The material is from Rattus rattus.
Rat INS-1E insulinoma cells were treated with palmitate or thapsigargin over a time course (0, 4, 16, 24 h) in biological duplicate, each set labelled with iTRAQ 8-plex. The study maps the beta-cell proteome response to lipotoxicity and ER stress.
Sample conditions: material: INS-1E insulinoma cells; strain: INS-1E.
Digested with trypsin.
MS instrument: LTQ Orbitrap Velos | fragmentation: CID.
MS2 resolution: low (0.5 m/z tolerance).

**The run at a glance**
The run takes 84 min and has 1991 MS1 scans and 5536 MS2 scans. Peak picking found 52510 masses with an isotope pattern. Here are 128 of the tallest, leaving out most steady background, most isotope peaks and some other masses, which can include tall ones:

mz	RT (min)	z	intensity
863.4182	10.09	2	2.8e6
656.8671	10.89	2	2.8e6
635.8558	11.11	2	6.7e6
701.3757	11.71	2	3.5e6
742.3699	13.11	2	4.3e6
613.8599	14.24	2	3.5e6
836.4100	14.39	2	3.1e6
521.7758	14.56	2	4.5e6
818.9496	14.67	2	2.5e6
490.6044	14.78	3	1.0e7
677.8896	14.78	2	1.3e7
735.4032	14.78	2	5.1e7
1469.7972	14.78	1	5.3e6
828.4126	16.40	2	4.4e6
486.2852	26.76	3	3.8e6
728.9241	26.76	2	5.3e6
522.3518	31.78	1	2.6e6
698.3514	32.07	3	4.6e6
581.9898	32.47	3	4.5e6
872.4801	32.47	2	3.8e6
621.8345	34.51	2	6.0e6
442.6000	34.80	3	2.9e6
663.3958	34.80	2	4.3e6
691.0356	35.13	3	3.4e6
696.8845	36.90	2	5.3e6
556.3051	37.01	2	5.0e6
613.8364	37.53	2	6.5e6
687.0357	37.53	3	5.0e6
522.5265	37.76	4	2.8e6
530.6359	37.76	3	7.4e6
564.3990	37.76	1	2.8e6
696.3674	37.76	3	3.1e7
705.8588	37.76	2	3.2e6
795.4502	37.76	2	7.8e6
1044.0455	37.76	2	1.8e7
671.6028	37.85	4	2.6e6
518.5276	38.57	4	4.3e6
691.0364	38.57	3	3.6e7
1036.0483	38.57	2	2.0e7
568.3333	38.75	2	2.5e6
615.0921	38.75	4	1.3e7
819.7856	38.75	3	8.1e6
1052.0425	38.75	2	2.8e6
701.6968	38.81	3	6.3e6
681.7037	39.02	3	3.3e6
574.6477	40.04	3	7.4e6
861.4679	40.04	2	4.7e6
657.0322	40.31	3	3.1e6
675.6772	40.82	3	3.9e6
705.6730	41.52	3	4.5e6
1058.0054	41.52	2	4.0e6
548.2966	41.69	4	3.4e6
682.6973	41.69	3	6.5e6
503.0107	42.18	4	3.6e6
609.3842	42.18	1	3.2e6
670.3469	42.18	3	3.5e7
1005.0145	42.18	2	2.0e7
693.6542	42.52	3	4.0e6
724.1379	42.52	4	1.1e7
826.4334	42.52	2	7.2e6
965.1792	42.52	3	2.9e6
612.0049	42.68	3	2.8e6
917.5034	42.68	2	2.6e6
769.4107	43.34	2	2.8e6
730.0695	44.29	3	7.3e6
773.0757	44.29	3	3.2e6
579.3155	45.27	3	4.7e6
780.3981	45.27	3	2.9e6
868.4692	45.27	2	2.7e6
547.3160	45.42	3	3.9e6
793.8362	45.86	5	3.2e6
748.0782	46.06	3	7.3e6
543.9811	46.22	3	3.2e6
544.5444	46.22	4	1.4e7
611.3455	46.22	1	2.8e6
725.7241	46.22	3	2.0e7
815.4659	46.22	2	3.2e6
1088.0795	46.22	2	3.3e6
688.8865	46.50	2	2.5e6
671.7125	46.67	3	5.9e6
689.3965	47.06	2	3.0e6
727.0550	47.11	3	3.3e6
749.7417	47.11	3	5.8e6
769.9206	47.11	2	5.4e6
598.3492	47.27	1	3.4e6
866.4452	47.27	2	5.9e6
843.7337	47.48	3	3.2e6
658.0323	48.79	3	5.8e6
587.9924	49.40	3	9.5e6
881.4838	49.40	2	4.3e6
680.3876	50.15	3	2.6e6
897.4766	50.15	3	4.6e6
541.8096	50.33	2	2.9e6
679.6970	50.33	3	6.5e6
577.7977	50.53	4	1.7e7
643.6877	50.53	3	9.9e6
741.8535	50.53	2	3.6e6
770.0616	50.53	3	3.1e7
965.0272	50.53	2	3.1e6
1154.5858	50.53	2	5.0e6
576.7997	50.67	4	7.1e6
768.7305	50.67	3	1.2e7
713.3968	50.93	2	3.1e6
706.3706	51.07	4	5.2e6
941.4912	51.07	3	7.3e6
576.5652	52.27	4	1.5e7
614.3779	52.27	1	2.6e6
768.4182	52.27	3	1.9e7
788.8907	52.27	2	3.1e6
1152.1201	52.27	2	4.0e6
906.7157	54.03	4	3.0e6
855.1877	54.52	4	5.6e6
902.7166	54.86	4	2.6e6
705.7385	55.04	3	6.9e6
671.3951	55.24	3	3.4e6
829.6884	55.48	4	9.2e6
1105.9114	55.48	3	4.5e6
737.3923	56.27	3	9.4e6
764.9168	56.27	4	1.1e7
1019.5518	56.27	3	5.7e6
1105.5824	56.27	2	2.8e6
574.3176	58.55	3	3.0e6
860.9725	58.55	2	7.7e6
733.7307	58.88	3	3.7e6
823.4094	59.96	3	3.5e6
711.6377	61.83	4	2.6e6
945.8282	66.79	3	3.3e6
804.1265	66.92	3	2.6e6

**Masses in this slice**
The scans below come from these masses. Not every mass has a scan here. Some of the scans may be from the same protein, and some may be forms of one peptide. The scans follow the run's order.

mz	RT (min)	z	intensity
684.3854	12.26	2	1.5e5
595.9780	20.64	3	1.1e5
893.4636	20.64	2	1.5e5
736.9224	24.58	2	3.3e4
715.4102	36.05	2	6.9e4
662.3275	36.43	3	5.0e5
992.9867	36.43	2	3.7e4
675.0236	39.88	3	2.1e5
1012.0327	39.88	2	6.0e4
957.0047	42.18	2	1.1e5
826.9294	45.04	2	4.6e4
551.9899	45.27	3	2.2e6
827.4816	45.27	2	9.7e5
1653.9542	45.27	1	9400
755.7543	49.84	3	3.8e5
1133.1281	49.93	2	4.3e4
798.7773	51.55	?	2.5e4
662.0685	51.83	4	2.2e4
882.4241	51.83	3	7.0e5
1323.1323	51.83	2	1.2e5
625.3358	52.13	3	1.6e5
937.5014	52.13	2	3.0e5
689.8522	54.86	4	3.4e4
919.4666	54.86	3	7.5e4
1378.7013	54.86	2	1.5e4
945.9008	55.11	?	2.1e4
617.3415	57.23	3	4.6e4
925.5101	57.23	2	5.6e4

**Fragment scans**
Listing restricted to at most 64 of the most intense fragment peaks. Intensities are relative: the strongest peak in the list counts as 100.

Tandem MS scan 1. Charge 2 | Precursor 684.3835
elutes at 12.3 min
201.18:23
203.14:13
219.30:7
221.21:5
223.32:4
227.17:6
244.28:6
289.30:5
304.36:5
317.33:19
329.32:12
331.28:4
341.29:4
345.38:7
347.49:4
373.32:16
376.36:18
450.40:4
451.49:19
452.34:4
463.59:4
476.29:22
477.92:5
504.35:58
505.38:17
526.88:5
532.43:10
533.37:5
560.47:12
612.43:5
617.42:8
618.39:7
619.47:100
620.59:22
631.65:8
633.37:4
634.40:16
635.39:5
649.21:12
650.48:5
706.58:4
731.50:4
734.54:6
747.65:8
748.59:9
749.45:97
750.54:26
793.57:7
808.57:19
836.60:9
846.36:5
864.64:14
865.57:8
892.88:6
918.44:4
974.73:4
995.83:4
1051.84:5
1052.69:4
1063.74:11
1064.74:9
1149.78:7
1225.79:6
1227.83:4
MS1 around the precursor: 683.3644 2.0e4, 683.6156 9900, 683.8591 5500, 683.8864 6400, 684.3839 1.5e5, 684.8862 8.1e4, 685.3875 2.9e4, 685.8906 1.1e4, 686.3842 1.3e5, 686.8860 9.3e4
Peptide matches: {"[iTRAQ8plex]-AEEDPAK[iTRAQ8plex]": "98%"}
Protein: Phosphatidylinositol transfer protein alpha isoform (Pitpna, P16446, Rattus norvegicus)
Fragment annotation:
619.47,y3
749.45,b4
504.35,y2-H2O
750.54,b4 isotope
620.59,y3 isotope
451.49,y1
376.36,b1
634.40,b3
617.42,b3-NH3
734.54,y4
635.39,b3 isotope
452.34,y1 isotope
731.50,b4-H2O
974.73,y6-H2O

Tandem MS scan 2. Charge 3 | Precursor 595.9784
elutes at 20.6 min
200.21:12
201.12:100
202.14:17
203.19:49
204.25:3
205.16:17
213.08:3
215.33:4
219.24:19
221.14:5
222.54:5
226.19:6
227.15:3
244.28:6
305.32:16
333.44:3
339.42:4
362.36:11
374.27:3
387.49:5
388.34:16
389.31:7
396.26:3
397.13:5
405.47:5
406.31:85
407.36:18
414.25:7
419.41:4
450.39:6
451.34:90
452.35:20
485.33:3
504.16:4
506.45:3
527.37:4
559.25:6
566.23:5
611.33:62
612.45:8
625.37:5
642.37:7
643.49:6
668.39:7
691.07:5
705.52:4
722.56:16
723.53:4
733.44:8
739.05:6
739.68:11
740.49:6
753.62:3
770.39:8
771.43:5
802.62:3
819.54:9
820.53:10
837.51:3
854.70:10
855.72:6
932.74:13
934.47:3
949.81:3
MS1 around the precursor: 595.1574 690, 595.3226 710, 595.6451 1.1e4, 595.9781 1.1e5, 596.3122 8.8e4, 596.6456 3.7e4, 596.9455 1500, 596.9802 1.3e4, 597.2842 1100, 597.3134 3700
Peptide matches: {"[iTRAQ8plex]-TPDSNLDQC[Carbamidomethyl]K[iTRAQ8plex]": "99%"}
Protein: High affinity cationic amino acid transporter 1 (Slc7a1, P30823, Rattus norvegicus)
Fragment annotation:
451.34,y1
406.31,b1
611.33,y2
452.35,y1 isotope
407.36,b1 isotope
722.56,y3-NH3
932.74,b6
739.68,y3
854.70,y4
819.54,b5
612.45,y2 isotope
855.72,y4 isotope
740.49,y3 isotope
691.07,y9++
723.53,y3-NH3 isotope
705.52,b4

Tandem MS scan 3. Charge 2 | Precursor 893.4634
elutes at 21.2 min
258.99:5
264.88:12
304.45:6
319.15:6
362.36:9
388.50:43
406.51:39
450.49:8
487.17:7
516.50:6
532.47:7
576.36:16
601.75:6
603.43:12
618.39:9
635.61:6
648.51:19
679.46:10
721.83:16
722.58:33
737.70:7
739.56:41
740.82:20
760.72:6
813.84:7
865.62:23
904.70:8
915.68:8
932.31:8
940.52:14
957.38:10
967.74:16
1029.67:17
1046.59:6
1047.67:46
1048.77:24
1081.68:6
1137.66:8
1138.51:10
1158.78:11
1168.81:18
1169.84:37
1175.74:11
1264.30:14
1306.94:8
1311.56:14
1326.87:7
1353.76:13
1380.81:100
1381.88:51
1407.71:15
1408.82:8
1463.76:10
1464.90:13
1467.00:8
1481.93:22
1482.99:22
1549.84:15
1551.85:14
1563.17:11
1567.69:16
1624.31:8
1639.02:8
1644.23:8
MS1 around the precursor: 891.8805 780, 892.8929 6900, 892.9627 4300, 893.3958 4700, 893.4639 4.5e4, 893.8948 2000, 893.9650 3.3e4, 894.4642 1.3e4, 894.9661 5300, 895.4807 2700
Peptide matches: {"[iTRAQ8plex]-TPDSNLDQC[Carbamidomethyl]K[iTRAQ8plex]": "99%"}
Protein: High affinity cationic amino acid transporter 1 (Slc7a1, P30823, Rattus norvegicus)
Fragment annotation:
1380.81,y9
1381.88,y9 isotope
1047.67,b7
739.56,y3
406.51,b1
722.58,y3-NH3
1048.77,b7 isotope
1168.81,y7
1029.67,b7-H2O
967.74,y5
1158.78,b8-NH3
1175.74,b8
618.39,b3
915.68,b6-NH3
904.70,a6
532.47,y6-H2O++
1081.68,y6

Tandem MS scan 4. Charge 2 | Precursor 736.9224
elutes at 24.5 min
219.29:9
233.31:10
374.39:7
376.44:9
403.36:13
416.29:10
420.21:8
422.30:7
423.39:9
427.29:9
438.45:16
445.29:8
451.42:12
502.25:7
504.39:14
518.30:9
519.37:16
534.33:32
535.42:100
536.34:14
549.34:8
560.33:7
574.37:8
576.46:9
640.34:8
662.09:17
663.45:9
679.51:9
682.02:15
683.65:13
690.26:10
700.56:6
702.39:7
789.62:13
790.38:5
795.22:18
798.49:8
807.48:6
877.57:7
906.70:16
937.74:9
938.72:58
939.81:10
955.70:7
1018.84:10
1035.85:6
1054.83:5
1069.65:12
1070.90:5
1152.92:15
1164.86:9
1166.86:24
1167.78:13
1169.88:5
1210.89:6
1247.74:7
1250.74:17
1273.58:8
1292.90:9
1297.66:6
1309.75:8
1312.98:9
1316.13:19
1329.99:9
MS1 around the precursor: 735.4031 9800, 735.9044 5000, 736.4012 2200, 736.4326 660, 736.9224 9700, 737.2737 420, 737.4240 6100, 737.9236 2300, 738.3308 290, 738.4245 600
Peptide matches: no peptide assigned

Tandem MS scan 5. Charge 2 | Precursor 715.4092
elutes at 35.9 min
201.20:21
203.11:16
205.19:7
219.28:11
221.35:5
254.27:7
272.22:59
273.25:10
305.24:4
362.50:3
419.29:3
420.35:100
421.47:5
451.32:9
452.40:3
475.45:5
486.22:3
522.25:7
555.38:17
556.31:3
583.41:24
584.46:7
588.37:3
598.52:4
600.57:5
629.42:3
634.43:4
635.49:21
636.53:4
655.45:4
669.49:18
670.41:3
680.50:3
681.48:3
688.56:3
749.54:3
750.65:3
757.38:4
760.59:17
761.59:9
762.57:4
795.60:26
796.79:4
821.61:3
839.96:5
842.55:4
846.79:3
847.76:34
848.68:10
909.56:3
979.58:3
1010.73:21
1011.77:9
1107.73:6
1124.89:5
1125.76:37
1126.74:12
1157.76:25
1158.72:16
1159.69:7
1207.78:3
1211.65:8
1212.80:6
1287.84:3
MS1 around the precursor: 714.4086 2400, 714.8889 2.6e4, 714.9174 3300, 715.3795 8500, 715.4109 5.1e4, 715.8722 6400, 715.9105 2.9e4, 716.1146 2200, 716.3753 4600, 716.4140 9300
Peptide matches: {"[iTRAQ8plex]-DYPDLAK[iTRAQ8plex]": "99%"}
Protein: Sterol carrier protein 2 (Scp2, A6JYU0, Rattus norvegicus)
Fragment annotation:
420.35,b1
847.76,y5
795.60,b4
583.41,b2
1010.73,y6
635.49,y3
555.38,a2
848.68,y5 isotope
1011.77,y6 isotope
451.32,y1
522.25,y2
584.46,b2 isotope
421.47,b1 isotope
636.53,y3 isotope
796.79,b4 isotope
979.58,b6
680.50,b3
452.40,y1 isotope

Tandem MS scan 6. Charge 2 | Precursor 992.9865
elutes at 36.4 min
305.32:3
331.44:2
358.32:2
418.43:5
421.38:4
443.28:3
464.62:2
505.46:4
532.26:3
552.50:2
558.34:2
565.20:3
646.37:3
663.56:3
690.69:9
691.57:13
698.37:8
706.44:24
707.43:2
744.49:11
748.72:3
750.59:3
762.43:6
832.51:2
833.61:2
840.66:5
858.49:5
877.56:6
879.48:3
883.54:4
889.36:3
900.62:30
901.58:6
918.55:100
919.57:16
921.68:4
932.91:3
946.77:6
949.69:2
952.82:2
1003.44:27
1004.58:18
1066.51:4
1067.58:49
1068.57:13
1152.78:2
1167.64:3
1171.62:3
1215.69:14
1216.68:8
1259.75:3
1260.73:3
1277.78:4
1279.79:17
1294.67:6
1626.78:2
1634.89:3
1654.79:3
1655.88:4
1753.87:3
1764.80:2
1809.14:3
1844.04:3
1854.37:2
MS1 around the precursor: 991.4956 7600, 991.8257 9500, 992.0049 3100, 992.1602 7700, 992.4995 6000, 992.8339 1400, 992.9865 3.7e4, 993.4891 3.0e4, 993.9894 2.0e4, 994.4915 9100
Peptide matches: {"[iTRAQ8plex]-LSADNM[Oxidation]DPDFVERR": "99%"}
Protein: Sorting nexin-4 (Snx4, A0A8I6AAD8, Rattus norvegicus)
Fragment annotation:
918.55,y7
1067.58,b7
900.62,y7-H2O
706.44,y5
1279.79,b9
919.57,y7 isotope
691.57,b4
1068.57,b7 isotope
1294.67,y10
418.43,b1
505.46,b2
443.28,y3-NH3
663.56,a4
1654.79,b12
707.43,y5 isotope
558.34,b3-H2O
331.44,y2

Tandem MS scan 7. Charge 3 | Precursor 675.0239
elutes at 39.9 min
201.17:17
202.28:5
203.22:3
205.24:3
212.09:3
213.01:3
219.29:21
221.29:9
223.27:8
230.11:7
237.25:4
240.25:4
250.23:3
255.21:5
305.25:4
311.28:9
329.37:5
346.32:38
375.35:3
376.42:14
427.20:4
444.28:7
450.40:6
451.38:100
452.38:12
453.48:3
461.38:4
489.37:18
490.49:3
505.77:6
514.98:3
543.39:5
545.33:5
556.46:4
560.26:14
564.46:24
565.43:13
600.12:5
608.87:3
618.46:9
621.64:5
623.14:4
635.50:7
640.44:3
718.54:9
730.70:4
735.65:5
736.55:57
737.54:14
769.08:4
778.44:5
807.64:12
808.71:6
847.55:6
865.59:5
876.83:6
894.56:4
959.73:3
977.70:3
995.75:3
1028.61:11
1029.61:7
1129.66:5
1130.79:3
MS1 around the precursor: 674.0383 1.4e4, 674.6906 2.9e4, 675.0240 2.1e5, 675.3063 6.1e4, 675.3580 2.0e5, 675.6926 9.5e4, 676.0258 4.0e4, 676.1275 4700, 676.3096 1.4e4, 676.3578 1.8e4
Peptide matches: {"[iTRAQ8plex]-AIEC[Carbamidomethyl]SYTSADGLK[iTRAQ8plex]": "99%"}
Protein: 7-dehydrocholesterol reductase (Dhcr7, Q9Z2Z8, Rattus norvegicus)
Fragment annotation:
451.38,y1
736.55,y4
564.46,y2
489.37,b2 or y7-H2O++
737.54,y4 isotope
376.42,b1
807.64,y5
452.38,y1 isotope
1028.61,b6
311.28,y3++
718.54,y4-H2O
618.46,b3
1029.61,b6 isotope
808.71,y5 isotope
847.55,b5-H2O
1129.66,b7
621.64,y3
865.59,b5
778.44,b4
894.56,y6
461.38,a2
995.75,y7
608.87,b8++
1130.79,b7 isotope
514.98,b6++

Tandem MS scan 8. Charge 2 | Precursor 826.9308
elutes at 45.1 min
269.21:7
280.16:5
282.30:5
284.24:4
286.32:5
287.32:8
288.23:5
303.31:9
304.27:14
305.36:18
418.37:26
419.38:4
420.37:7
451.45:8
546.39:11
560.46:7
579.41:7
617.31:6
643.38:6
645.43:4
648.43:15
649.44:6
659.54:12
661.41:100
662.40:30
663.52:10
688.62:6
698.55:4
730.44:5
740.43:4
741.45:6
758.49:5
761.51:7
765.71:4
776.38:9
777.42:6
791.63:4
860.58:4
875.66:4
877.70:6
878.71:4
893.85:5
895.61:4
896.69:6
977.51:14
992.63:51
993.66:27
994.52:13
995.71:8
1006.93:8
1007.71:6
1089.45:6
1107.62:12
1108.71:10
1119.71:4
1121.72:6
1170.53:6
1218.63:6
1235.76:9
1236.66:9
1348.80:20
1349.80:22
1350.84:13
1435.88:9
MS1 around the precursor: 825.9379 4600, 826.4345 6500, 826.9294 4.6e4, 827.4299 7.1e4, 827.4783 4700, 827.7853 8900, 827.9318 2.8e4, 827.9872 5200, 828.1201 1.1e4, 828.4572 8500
Peptide matches: {"[iTRAQ8plex]-QEVMISDLEER": "30%"}
Protein: Myosin-10 (Myh10, Q9JLT0, Rattus norvegicus), if the peptide is right
Fragment annotation:
661.41,y5
992.63,y8 or b6
662.40,y5 isotope
1349.80,b9
304.27,y2
1350.84,b9 isotope
1107.62,b7
546.39,y4
1108.71,b7 isotope
287.32,y2-NH3
286.32,y2-H2O
730.44,y6-H2O

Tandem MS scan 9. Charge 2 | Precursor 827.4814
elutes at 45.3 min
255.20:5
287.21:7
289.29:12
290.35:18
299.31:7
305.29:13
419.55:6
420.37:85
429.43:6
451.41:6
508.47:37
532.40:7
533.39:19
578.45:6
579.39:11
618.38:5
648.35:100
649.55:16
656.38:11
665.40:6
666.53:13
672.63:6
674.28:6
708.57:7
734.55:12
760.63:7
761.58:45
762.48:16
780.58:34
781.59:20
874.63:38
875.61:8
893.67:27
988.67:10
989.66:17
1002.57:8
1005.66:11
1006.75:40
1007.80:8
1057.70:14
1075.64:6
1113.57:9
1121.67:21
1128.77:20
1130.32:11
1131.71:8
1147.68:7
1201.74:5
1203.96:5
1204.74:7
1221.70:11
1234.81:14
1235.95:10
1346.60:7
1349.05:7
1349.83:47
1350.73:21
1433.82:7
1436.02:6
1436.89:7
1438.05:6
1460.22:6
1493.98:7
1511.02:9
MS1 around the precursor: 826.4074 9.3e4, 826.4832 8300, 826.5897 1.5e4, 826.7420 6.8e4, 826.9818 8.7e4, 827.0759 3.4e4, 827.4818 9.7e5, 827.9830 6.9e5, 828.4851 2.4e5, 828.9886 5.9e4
Peptide matches: {"[iTRAQ8plex]-DIDILNSAGK[iTRAQ8plex]": "99%"}
Protein: SWI/SNF related, matrix associated, actin dependent regulator of chromatin, subfamily a, member 5 (Smarca5, A0A8I5ZQQ5, Rattus norvegicus)
Fragment annotation:
648.35,b3
420.37,b1
761.58,b4
1006.75,y7
874.63,b5
508.47,y2
780.58,y5
893.67,y6
1121.67,y8
781.59,y5 isotope
1128.77,b8-H2O
533.39,b2
989.66,y7-NH3
649.55,b3 isotope
762.48,b4 isotope
1234.81,y9
1057.70,b7-H2O
666.53,y4
579.39,y3
1235.95,y9 isotope
988.67,b6
1007.80,y7 isotope
1075.64,b7
451.41,y1
1203.96,b9

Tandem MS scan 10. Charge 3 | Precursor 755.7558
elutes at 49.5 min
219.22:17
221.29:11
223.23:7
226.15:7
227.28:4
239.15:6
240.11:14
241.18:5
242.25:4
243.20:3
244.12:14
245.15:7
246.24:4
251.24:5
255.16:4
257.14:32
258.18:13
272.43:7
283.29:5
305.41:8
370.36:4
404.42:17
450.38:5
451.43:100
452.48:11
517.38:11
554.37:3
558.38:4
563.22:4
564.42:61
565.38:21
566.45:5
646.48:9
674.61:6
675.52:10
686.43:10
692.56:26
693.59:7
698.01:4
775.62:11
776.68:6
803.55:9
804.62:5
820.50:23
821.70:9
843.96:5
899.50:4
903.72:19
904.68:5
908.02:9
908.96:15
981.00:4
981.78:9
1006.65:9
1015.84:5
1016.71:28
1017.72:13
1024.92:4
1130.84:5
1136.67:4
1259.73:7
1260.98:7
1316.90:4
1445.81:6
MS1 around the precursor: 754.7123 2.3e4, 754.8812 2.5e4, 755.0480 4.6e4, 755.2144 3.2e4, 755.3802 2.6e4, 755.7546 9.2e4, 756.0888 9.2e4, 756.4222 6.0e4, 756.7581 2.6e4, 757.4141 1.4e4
Peptide matches: {"[iTRAQ8plex]-VLEEQINEGEQQLK[iTRAQ8plex]": "99%"}
Protein: Sorting nexin-4 (Snx4, A0A8I6AAD8, Rattus norvegicus)
Fragment annotation:
451.43,y1
564.42,y2
1016.71,b6
692.56,y3
820.50,y4
565.38,y2 isotope
903.72,b5
404.42,b1
1017.72,b6 isotope
452.48,y1 isotope
517.38,b2
775.62,b4
675.52,y3-NH3
646.48,b3
803.55,y4-NH3
908.02,b13++
1006.65,y6
693.59,y3 isotope
1259.73,b8
776.68,b4 isotope
1445.81,b10
674.61,y3-H2O
1130.84,b7
804.62,y4-NH3 isotope
904.68,b5 isotope
1316.90,b9

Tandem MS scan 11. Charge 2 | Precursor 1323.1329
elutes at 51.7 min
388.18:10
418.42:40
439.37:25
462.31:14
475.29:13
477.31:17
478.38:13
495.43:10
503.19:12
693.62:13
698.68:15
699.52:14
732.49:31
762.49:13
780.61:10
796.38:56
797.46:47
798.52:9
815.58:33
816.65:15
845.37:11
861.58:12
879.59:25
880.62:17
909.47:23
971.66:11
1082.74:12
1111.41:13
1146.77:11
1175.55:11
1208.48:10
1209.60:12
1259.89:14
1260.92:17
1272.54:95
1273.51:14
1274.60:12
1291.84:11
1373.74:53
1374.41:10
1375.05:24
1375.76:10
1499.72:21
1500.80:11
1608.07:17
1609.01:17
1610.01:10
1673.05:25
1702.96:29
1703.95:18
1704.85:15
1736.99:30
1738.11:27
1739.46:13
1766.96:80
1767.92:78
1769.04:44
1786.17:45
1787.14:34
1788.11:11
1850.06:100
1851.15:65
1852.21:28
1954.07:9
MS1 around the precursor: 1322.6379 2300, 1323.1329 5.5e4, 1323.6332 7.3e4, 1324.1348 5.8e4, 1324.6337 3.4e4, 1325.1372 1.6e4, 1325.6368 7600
Peptide matches: {"[iTRAQ8plex]-LQM[Oxidation]SVPGILNPHEIPEEM[Oxidation]C[Carbamidomethyl]D": "99%"}
Protein: Exportin-1 (Xpo1, Q80U96, Rattus norvegicus)
Fragment annotation:
1850.06,b14
1272.54,y10
1766.96,y15
1767.92,y15 isotope
1851.15,b14 isotope
796.38,y6
1373.74,b10
418.42,b1
1736.99,b13
1738.11,b13 isotope
879.59,b5
909.47,y7
1499.72,y12
1609.01,b12 isotope
1608.07,b12
880.62,b5 isotope
1259.89,b9
1273.51,y10 isotope
693.62,b3
762.49,b4-H2O
861.58,b5-H2O
1146.77,b8
1175.55,y9
1500.80,y12 isotope
780.61,b4

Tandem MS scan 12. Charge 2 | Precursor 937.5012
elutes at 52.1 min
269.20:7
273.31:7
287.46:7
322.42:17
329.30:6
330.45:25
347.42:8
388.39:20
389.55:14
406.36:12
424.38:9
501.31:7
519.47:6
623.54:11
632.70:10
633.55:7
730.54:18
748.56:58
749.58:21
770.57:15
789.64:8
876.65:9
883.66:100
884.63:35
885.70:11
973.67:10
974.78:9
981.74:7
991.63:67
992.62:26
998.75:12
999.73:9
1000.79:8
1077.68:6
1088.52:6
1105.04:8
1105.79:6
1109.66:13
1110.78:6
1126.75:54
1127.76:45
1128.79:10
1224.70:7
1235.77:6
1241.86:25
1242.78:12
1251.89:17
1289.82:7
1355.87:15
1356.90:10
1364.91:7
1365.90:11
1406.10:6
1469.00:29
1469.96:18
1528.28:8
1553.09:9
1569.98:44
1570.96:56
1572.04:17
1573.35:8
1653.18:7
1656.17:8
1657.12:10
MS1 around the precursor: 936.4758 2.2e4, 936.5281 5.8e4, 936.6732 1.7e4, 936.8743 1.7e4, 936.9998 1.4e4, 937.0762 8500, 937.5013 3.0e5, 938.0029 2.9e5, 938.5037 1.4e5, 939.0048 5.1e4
Peptide matches: {"[iTRAQ8plex]-TINDQDLFLYTAR": "99%"}
Protein: Mitogen-activated protein kinase kinase kinase 4 (Map3k4, A0A8I5ZUS1, Rattus norvegicus)
Fragment annotation:
883.66,y7
991.63,b6
748.56,b4
1126.75,y9
1127.76,y9 isotope
884.63,y7 isotope
1469.00,y12
992.62,b6 isotope
1241.86,y10
749.58,b4 isotope
1469.96,y12 isotope
730.54,b4-H2O
1251.89,b8
1355.87,y11
770.57,y6
1109.66,y9-NH3
1242.78,y10 isotope
406.36,b1
998.75,y8
623.54,y5
1356.90,y11 isotope
973.67,b6-H2O
876.65,b5
999.73,y8 isotope
347.42,y3
1364.91,b9
1224.70,y10-NH3
981.74,y8-NH3
633.55,b3
1110.78,y9-NH3 isotope
329.30,y3-H2O
519.47,b2

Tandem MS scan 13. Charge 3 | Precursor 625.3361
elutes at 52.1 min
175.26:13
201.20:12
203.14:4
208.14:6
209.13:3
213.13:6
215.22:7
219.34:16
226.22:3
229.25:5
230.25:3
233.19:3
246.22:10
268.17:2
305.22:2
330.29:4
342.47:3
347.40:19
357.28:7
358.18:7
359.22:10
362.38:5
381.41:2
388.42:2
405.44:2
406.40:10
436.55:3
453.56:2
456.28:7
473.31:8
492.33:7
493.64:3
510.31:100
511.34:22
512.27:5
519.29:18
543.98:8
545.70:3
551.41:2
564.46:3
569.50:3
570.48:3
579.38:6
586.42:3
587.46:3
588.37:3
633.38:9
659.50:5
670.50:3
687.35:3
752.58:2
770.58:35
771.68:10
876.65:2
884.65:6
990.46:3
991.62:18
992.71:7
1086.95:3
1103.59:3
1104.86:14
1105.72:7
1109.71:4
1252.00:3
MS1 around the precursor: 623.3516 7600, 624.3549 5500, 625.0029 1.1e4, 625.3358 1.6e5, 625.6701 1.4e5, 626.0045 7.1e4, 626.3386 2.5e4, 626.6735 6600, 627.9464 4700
Same neutral mass as scan 12, at another charge and at about the same time. Shared peaks include that scan's b1, b2, b3, b5, b6, y3 and y6.
Peptide matches: {"[iTRAQ8plex]-TINDQDLFLYTAR": "99%"}
Protein: Mitogen-activated protein kinase kinase kinase 4 (Map3k4, A0A8I5ZUS1, Rattus norvegicus)
Fragment annotation:
510.31,y4
770.58,y6
511.34,y4 isotope
347.40,y3
991.62,b6
519.29,b2
1104.86,b7
175.26,y1
246.22,y2
406.40,b1
771.68,y6 isotope
633.38,b3
543.98,b7-H2O++
992.71,b6 isotope
1105.72,b7 isotope
492.33,y4-H2O
229.25,y2-NH3
330.29,y3-NH3
876.65,b5

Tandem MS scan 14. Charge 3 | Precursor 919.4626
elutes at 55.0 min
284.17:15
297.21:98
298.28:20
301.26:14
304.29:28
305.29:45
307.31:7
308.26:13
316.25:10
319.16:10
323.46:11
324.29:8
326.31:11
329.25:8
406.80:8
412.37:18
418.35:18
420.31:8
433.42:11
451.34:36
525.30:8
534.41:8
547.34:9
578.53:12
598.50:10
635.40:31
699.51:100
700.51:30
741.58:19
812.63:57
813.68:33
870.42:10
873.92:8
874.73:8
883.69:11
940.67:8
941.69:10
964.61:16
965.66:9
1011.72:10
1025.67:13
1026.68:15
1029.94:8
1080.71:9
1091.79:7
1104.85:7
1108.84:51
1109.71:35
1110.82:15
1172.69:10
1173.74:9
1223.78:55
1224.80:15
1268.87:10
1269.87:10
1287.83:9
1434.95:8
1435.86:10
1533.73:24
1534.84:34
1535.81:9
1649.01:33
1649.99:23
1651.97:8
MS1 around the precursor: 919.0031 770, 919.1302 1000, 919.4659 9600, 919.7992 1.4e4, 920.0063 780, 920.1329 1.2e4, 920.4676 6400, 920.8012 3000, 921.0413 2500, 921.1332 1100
Peptide matches: {"[iTRAQ8plex]-LC[Carbamidomethyl]YGLNM[Oxidation]DFVDPAQITM[Oxidation]K[iTRAQ8plex]": "99%"}
Protein: Ribonucleoside-diphosphate reductase (Rrm1, A0A8I5Y915, Rattus norvegicus)
Fragment annotation:
699.51,y3
812.63,y4
1223.78,y8
1108.84,y7
451.34,y1
1109.71,y7 isotope
813.68,y4 isotope
1649.01,b11
700.51,y3 isotope
1533.73,b10
1649.99,b11 isotope
741.58,b3
418.35,b1
1224.80,y8 isotope
1025.67,b6
578.53,b2
883.69,a5
433.42,y1-H2O
598.50,y2
1172.69,b7
1011.72,y6
1287.83,b8
1173.74,b7 isotope
406.80,y4++
1434.95,b9
940.67,y5
1029.94,b15++
1091.79,y7-NH3

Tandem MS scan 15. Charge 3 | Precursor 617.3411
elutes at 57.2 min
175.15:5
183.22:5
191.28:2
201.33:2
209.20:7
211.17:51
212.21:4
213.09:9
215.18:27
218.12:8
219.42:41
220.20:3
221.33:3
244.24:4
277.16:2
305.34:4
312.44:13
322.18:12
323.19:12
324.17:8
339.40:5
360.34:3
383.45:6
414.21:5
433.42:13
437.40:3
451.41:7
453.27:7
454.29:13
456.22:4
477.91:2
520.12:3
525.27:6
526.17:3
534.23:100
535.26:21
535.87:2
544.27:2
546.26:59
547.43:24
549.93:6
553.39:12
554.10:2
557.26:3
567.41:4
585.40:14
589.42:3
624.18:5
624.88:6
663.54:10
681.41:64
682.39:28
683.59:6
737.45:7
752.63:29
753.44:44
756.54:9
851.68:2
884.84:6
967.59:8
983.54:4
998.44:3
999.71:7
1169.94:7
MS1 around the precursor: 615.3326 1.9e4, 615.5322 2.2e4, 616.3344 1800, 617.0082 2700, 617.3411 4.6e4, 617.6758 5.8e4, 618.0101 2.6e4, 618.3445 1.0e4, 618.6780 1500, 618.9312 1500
Peptide matches: {"[iTRAQ8plex]-QIPLQDVAFPDFR": "99%"}
Protein: Slit homolog 1 protein (Slit1, O88279, Rattus norvegicus)
Fragment annotation:
534.23,y4
681.41,y5
546.26,b2
219.42,y3++
752.63,y6
682.39,y5 isotope
547.43,b2 isotope
535.26,y4 isotope
585.40,b8++
433.42,b1
322.18,y2
756.54,b4
999.71,b6
549.93,b7++
175.15,y1
437.40,y3
851.68,y7

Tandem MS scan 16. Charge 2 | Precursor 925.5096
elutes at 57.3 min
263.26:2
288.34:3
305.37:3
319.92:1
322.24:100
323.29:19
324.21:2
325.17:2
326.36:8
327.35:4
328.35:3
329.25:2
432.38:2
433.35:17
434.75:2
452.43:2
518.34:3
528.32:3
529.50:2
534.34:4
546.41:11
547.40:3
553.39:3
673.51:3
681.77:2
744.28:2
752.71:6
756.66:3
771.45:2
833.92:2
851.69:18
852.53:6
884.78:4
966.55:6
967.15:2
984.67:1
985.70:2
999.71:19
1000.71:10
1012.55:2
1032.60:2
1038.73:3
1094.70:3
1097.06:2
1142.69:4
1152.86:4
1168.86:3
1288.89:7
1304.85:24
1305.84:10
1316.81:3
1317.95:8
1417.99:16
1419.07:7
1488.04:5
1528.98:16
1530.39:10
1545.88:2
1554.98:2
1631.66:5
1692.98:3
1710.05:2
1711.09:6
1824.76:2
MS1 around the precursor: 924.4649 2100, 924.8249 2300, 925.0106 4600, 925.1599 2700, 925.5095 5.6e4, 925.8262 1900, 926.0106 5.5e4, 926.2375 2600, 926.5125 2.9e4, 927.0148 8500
The same neutral mass as scan 15, at another charge and at about the same time. Recurring here: scan 15's b1, b2, b4, b6, y2, y4 and y7.
Peptide matches: {"[iTRAQ8plex]-QIPLQDVAFPDFR": "99%"}
Protein: Slit homolog 1 protein (Slit1, O88279, Rattus norvegicus)
Fragment annotation:
322.24,y2
1304.85,y11
999.71,b6
851.69,y7
433.35,b1
1417.99,y12
1528.98,b11
546.41,b2
1305.84,y11 isotope
1000.71,b6 isotope
1419.07,y12 isotope
1288.89,a9
966.55,y8
852.53,y7 isotope
1152.86,b8-NH3
884.78,b5
534.34,y4
756.66,b4
1316.81,b9
1094.70,y9
547.40,b2 isotope
528.32,b2-H2O
305.37,y2-NH3
518.34,a2

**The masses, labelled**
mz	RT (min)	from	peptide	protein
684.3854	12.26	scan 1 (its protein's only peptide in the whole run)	[iTRAQ8plex]-AEEDPAK[iTRAQ8plex]	Pitpna (rests on one peptide)
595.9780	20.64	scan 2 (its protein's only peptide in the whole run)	[iTRAQ8plex]-TPDSNLDQC[Carbamidomethyl]K[iTRAQ8plex]	Slc7a1 (rests on one peptide)
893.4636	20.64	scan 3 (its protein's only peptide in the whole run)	[iTRAQ8plex]-TPDSNLDQC[Carbamidomethyl]K[iTRAQ8plex]	Slc7a1 (rests on one peptide)
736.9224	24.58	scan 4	not assigned	-
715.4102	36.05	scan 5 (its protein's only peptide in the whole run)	[iTRAQ8plex]-DYPDLAK[iTRAQ8plex]	Scp2 (rests on one peptide)
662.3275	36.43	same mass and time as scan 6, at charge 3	[iTRAQ8plex]-LSADNM[Oxidation]DPDFVERR	Snx4
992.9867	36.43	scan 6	[iTRAQ8plex]-LSADNM[Oxidation]DPDFVERR	Snx4
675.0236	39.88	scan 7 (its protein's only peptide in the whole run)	[iTRAQ8plex]-AIEC[Carbamidomethyl]SYTSADGLK[iTRAQ8plex]	Dhcr7 (rests on one peptide)
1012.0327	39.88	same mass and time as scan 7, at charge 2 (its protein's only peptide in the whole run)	[iTRAQ8plex]-AIEC[Carbamidomethyl]SYTSADGLK[iTRAQ8plex]	Dhcr7 (rests on one peptide)
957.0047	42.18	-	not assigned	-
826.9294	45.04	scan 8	[iTRAQ8plex]-QEVMISDLEER (only a guess)	Myh10, if the peptide is right
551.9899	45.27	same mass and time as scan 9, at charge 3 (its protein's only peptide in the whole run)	[iTRAQ8plex]-DIDILNSAGK[iTRAQ8plex]	Smarca5 (rests on one peptide)
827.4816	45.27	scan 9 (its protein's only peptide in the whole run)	[iTRAQ8plex]-DIDILNSAGK[iTRAQ8plex]	Smarca5 (rests on one peptide)
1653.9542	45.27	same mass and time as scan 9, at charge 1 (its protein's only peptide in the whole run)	[iTRAQ8plex]-DIDILNSAGK[iTRAQ8plex]	Smarca5 (rests on one peptide)
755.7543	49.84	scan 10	[iTRAQ8plex]-VLEEQINEGEQQLK[iTRAQ8plex]	Snx4
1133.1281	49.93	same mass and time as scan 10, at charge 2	[iTRAQ8plex]-VLEEQINEGEQQLK[iTRAQ8plex]	Snx4
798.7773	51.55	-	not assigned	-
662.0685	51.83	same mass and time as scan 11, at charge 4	[iTRAQ8plex]-LQM[Oxidation]SVPGILNPHEIPEEM[Oxidation]C[Carbamidomethyl]D	Xpo1
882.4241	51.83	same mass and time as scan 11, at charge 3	[iTRAQ8plex]-LQM[Oxidation]SVPGILNPHEIPEEM[Oxidation]C[Carbamidomethyl]D	Xpo1
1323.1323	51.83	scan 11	[iTRAQ8plex]-LQM[Oxidation]SVPGILNPHEIPEEM[Oxidation]C[Carbamidomethyl]D	Xpo1
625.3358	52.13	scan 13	[iTRAQ8plex]-TINDQDLFLYTAR	Map3k4
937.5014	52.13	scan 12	[iTRAQ8plex]-TINDQDLFLYTAR	Map3k4
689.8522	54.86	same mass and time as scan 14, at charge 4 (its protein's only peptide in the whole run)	[iTRAQ8plex]-LC[Carbamidomethyl]YGLNM[Oxidation]DFVDPAQITM[Oxidation]K[iTRAQ8plex]	Rrm1 (rests on one peptide)
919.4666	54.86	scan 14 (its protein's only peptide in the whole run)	[iTRAQ8plex]-LC[Carbamidomethyl]YGLNM[Oxidation]DFVDPAQITM[Oxidation]K[iTRAQ8plex]	Rrm1 (rests on one peptide)
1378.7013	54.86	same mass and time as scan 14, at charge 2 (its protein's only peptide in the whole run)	[iTRAQ8plex]-LC[Carbamidomethyl]YGLNM[Oxidation]DFVDPAQITM[Oxidation]K[iTRAQ8plex]	Rrm1 (rests on one peptide)
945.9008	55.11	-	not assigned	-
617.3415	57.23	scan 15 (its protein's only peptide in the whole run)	[iTRAQ8plex]-QIPLQDVAFPDFR	Slit1 (rests on one peptide)
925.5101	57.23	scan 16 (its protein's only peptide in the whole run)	[iTRAQ8plex]-QIPLQDVAFPDFR	Slit1 (rests on one peptide)

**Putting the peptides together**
- Scans 6 and 10: 2 peptides of Sorting nexin-4 (Snx4, A0A8I6AAD8, Rattus norvegicus). These scans cover residues 141-154 and 377-390 of its 461 residues.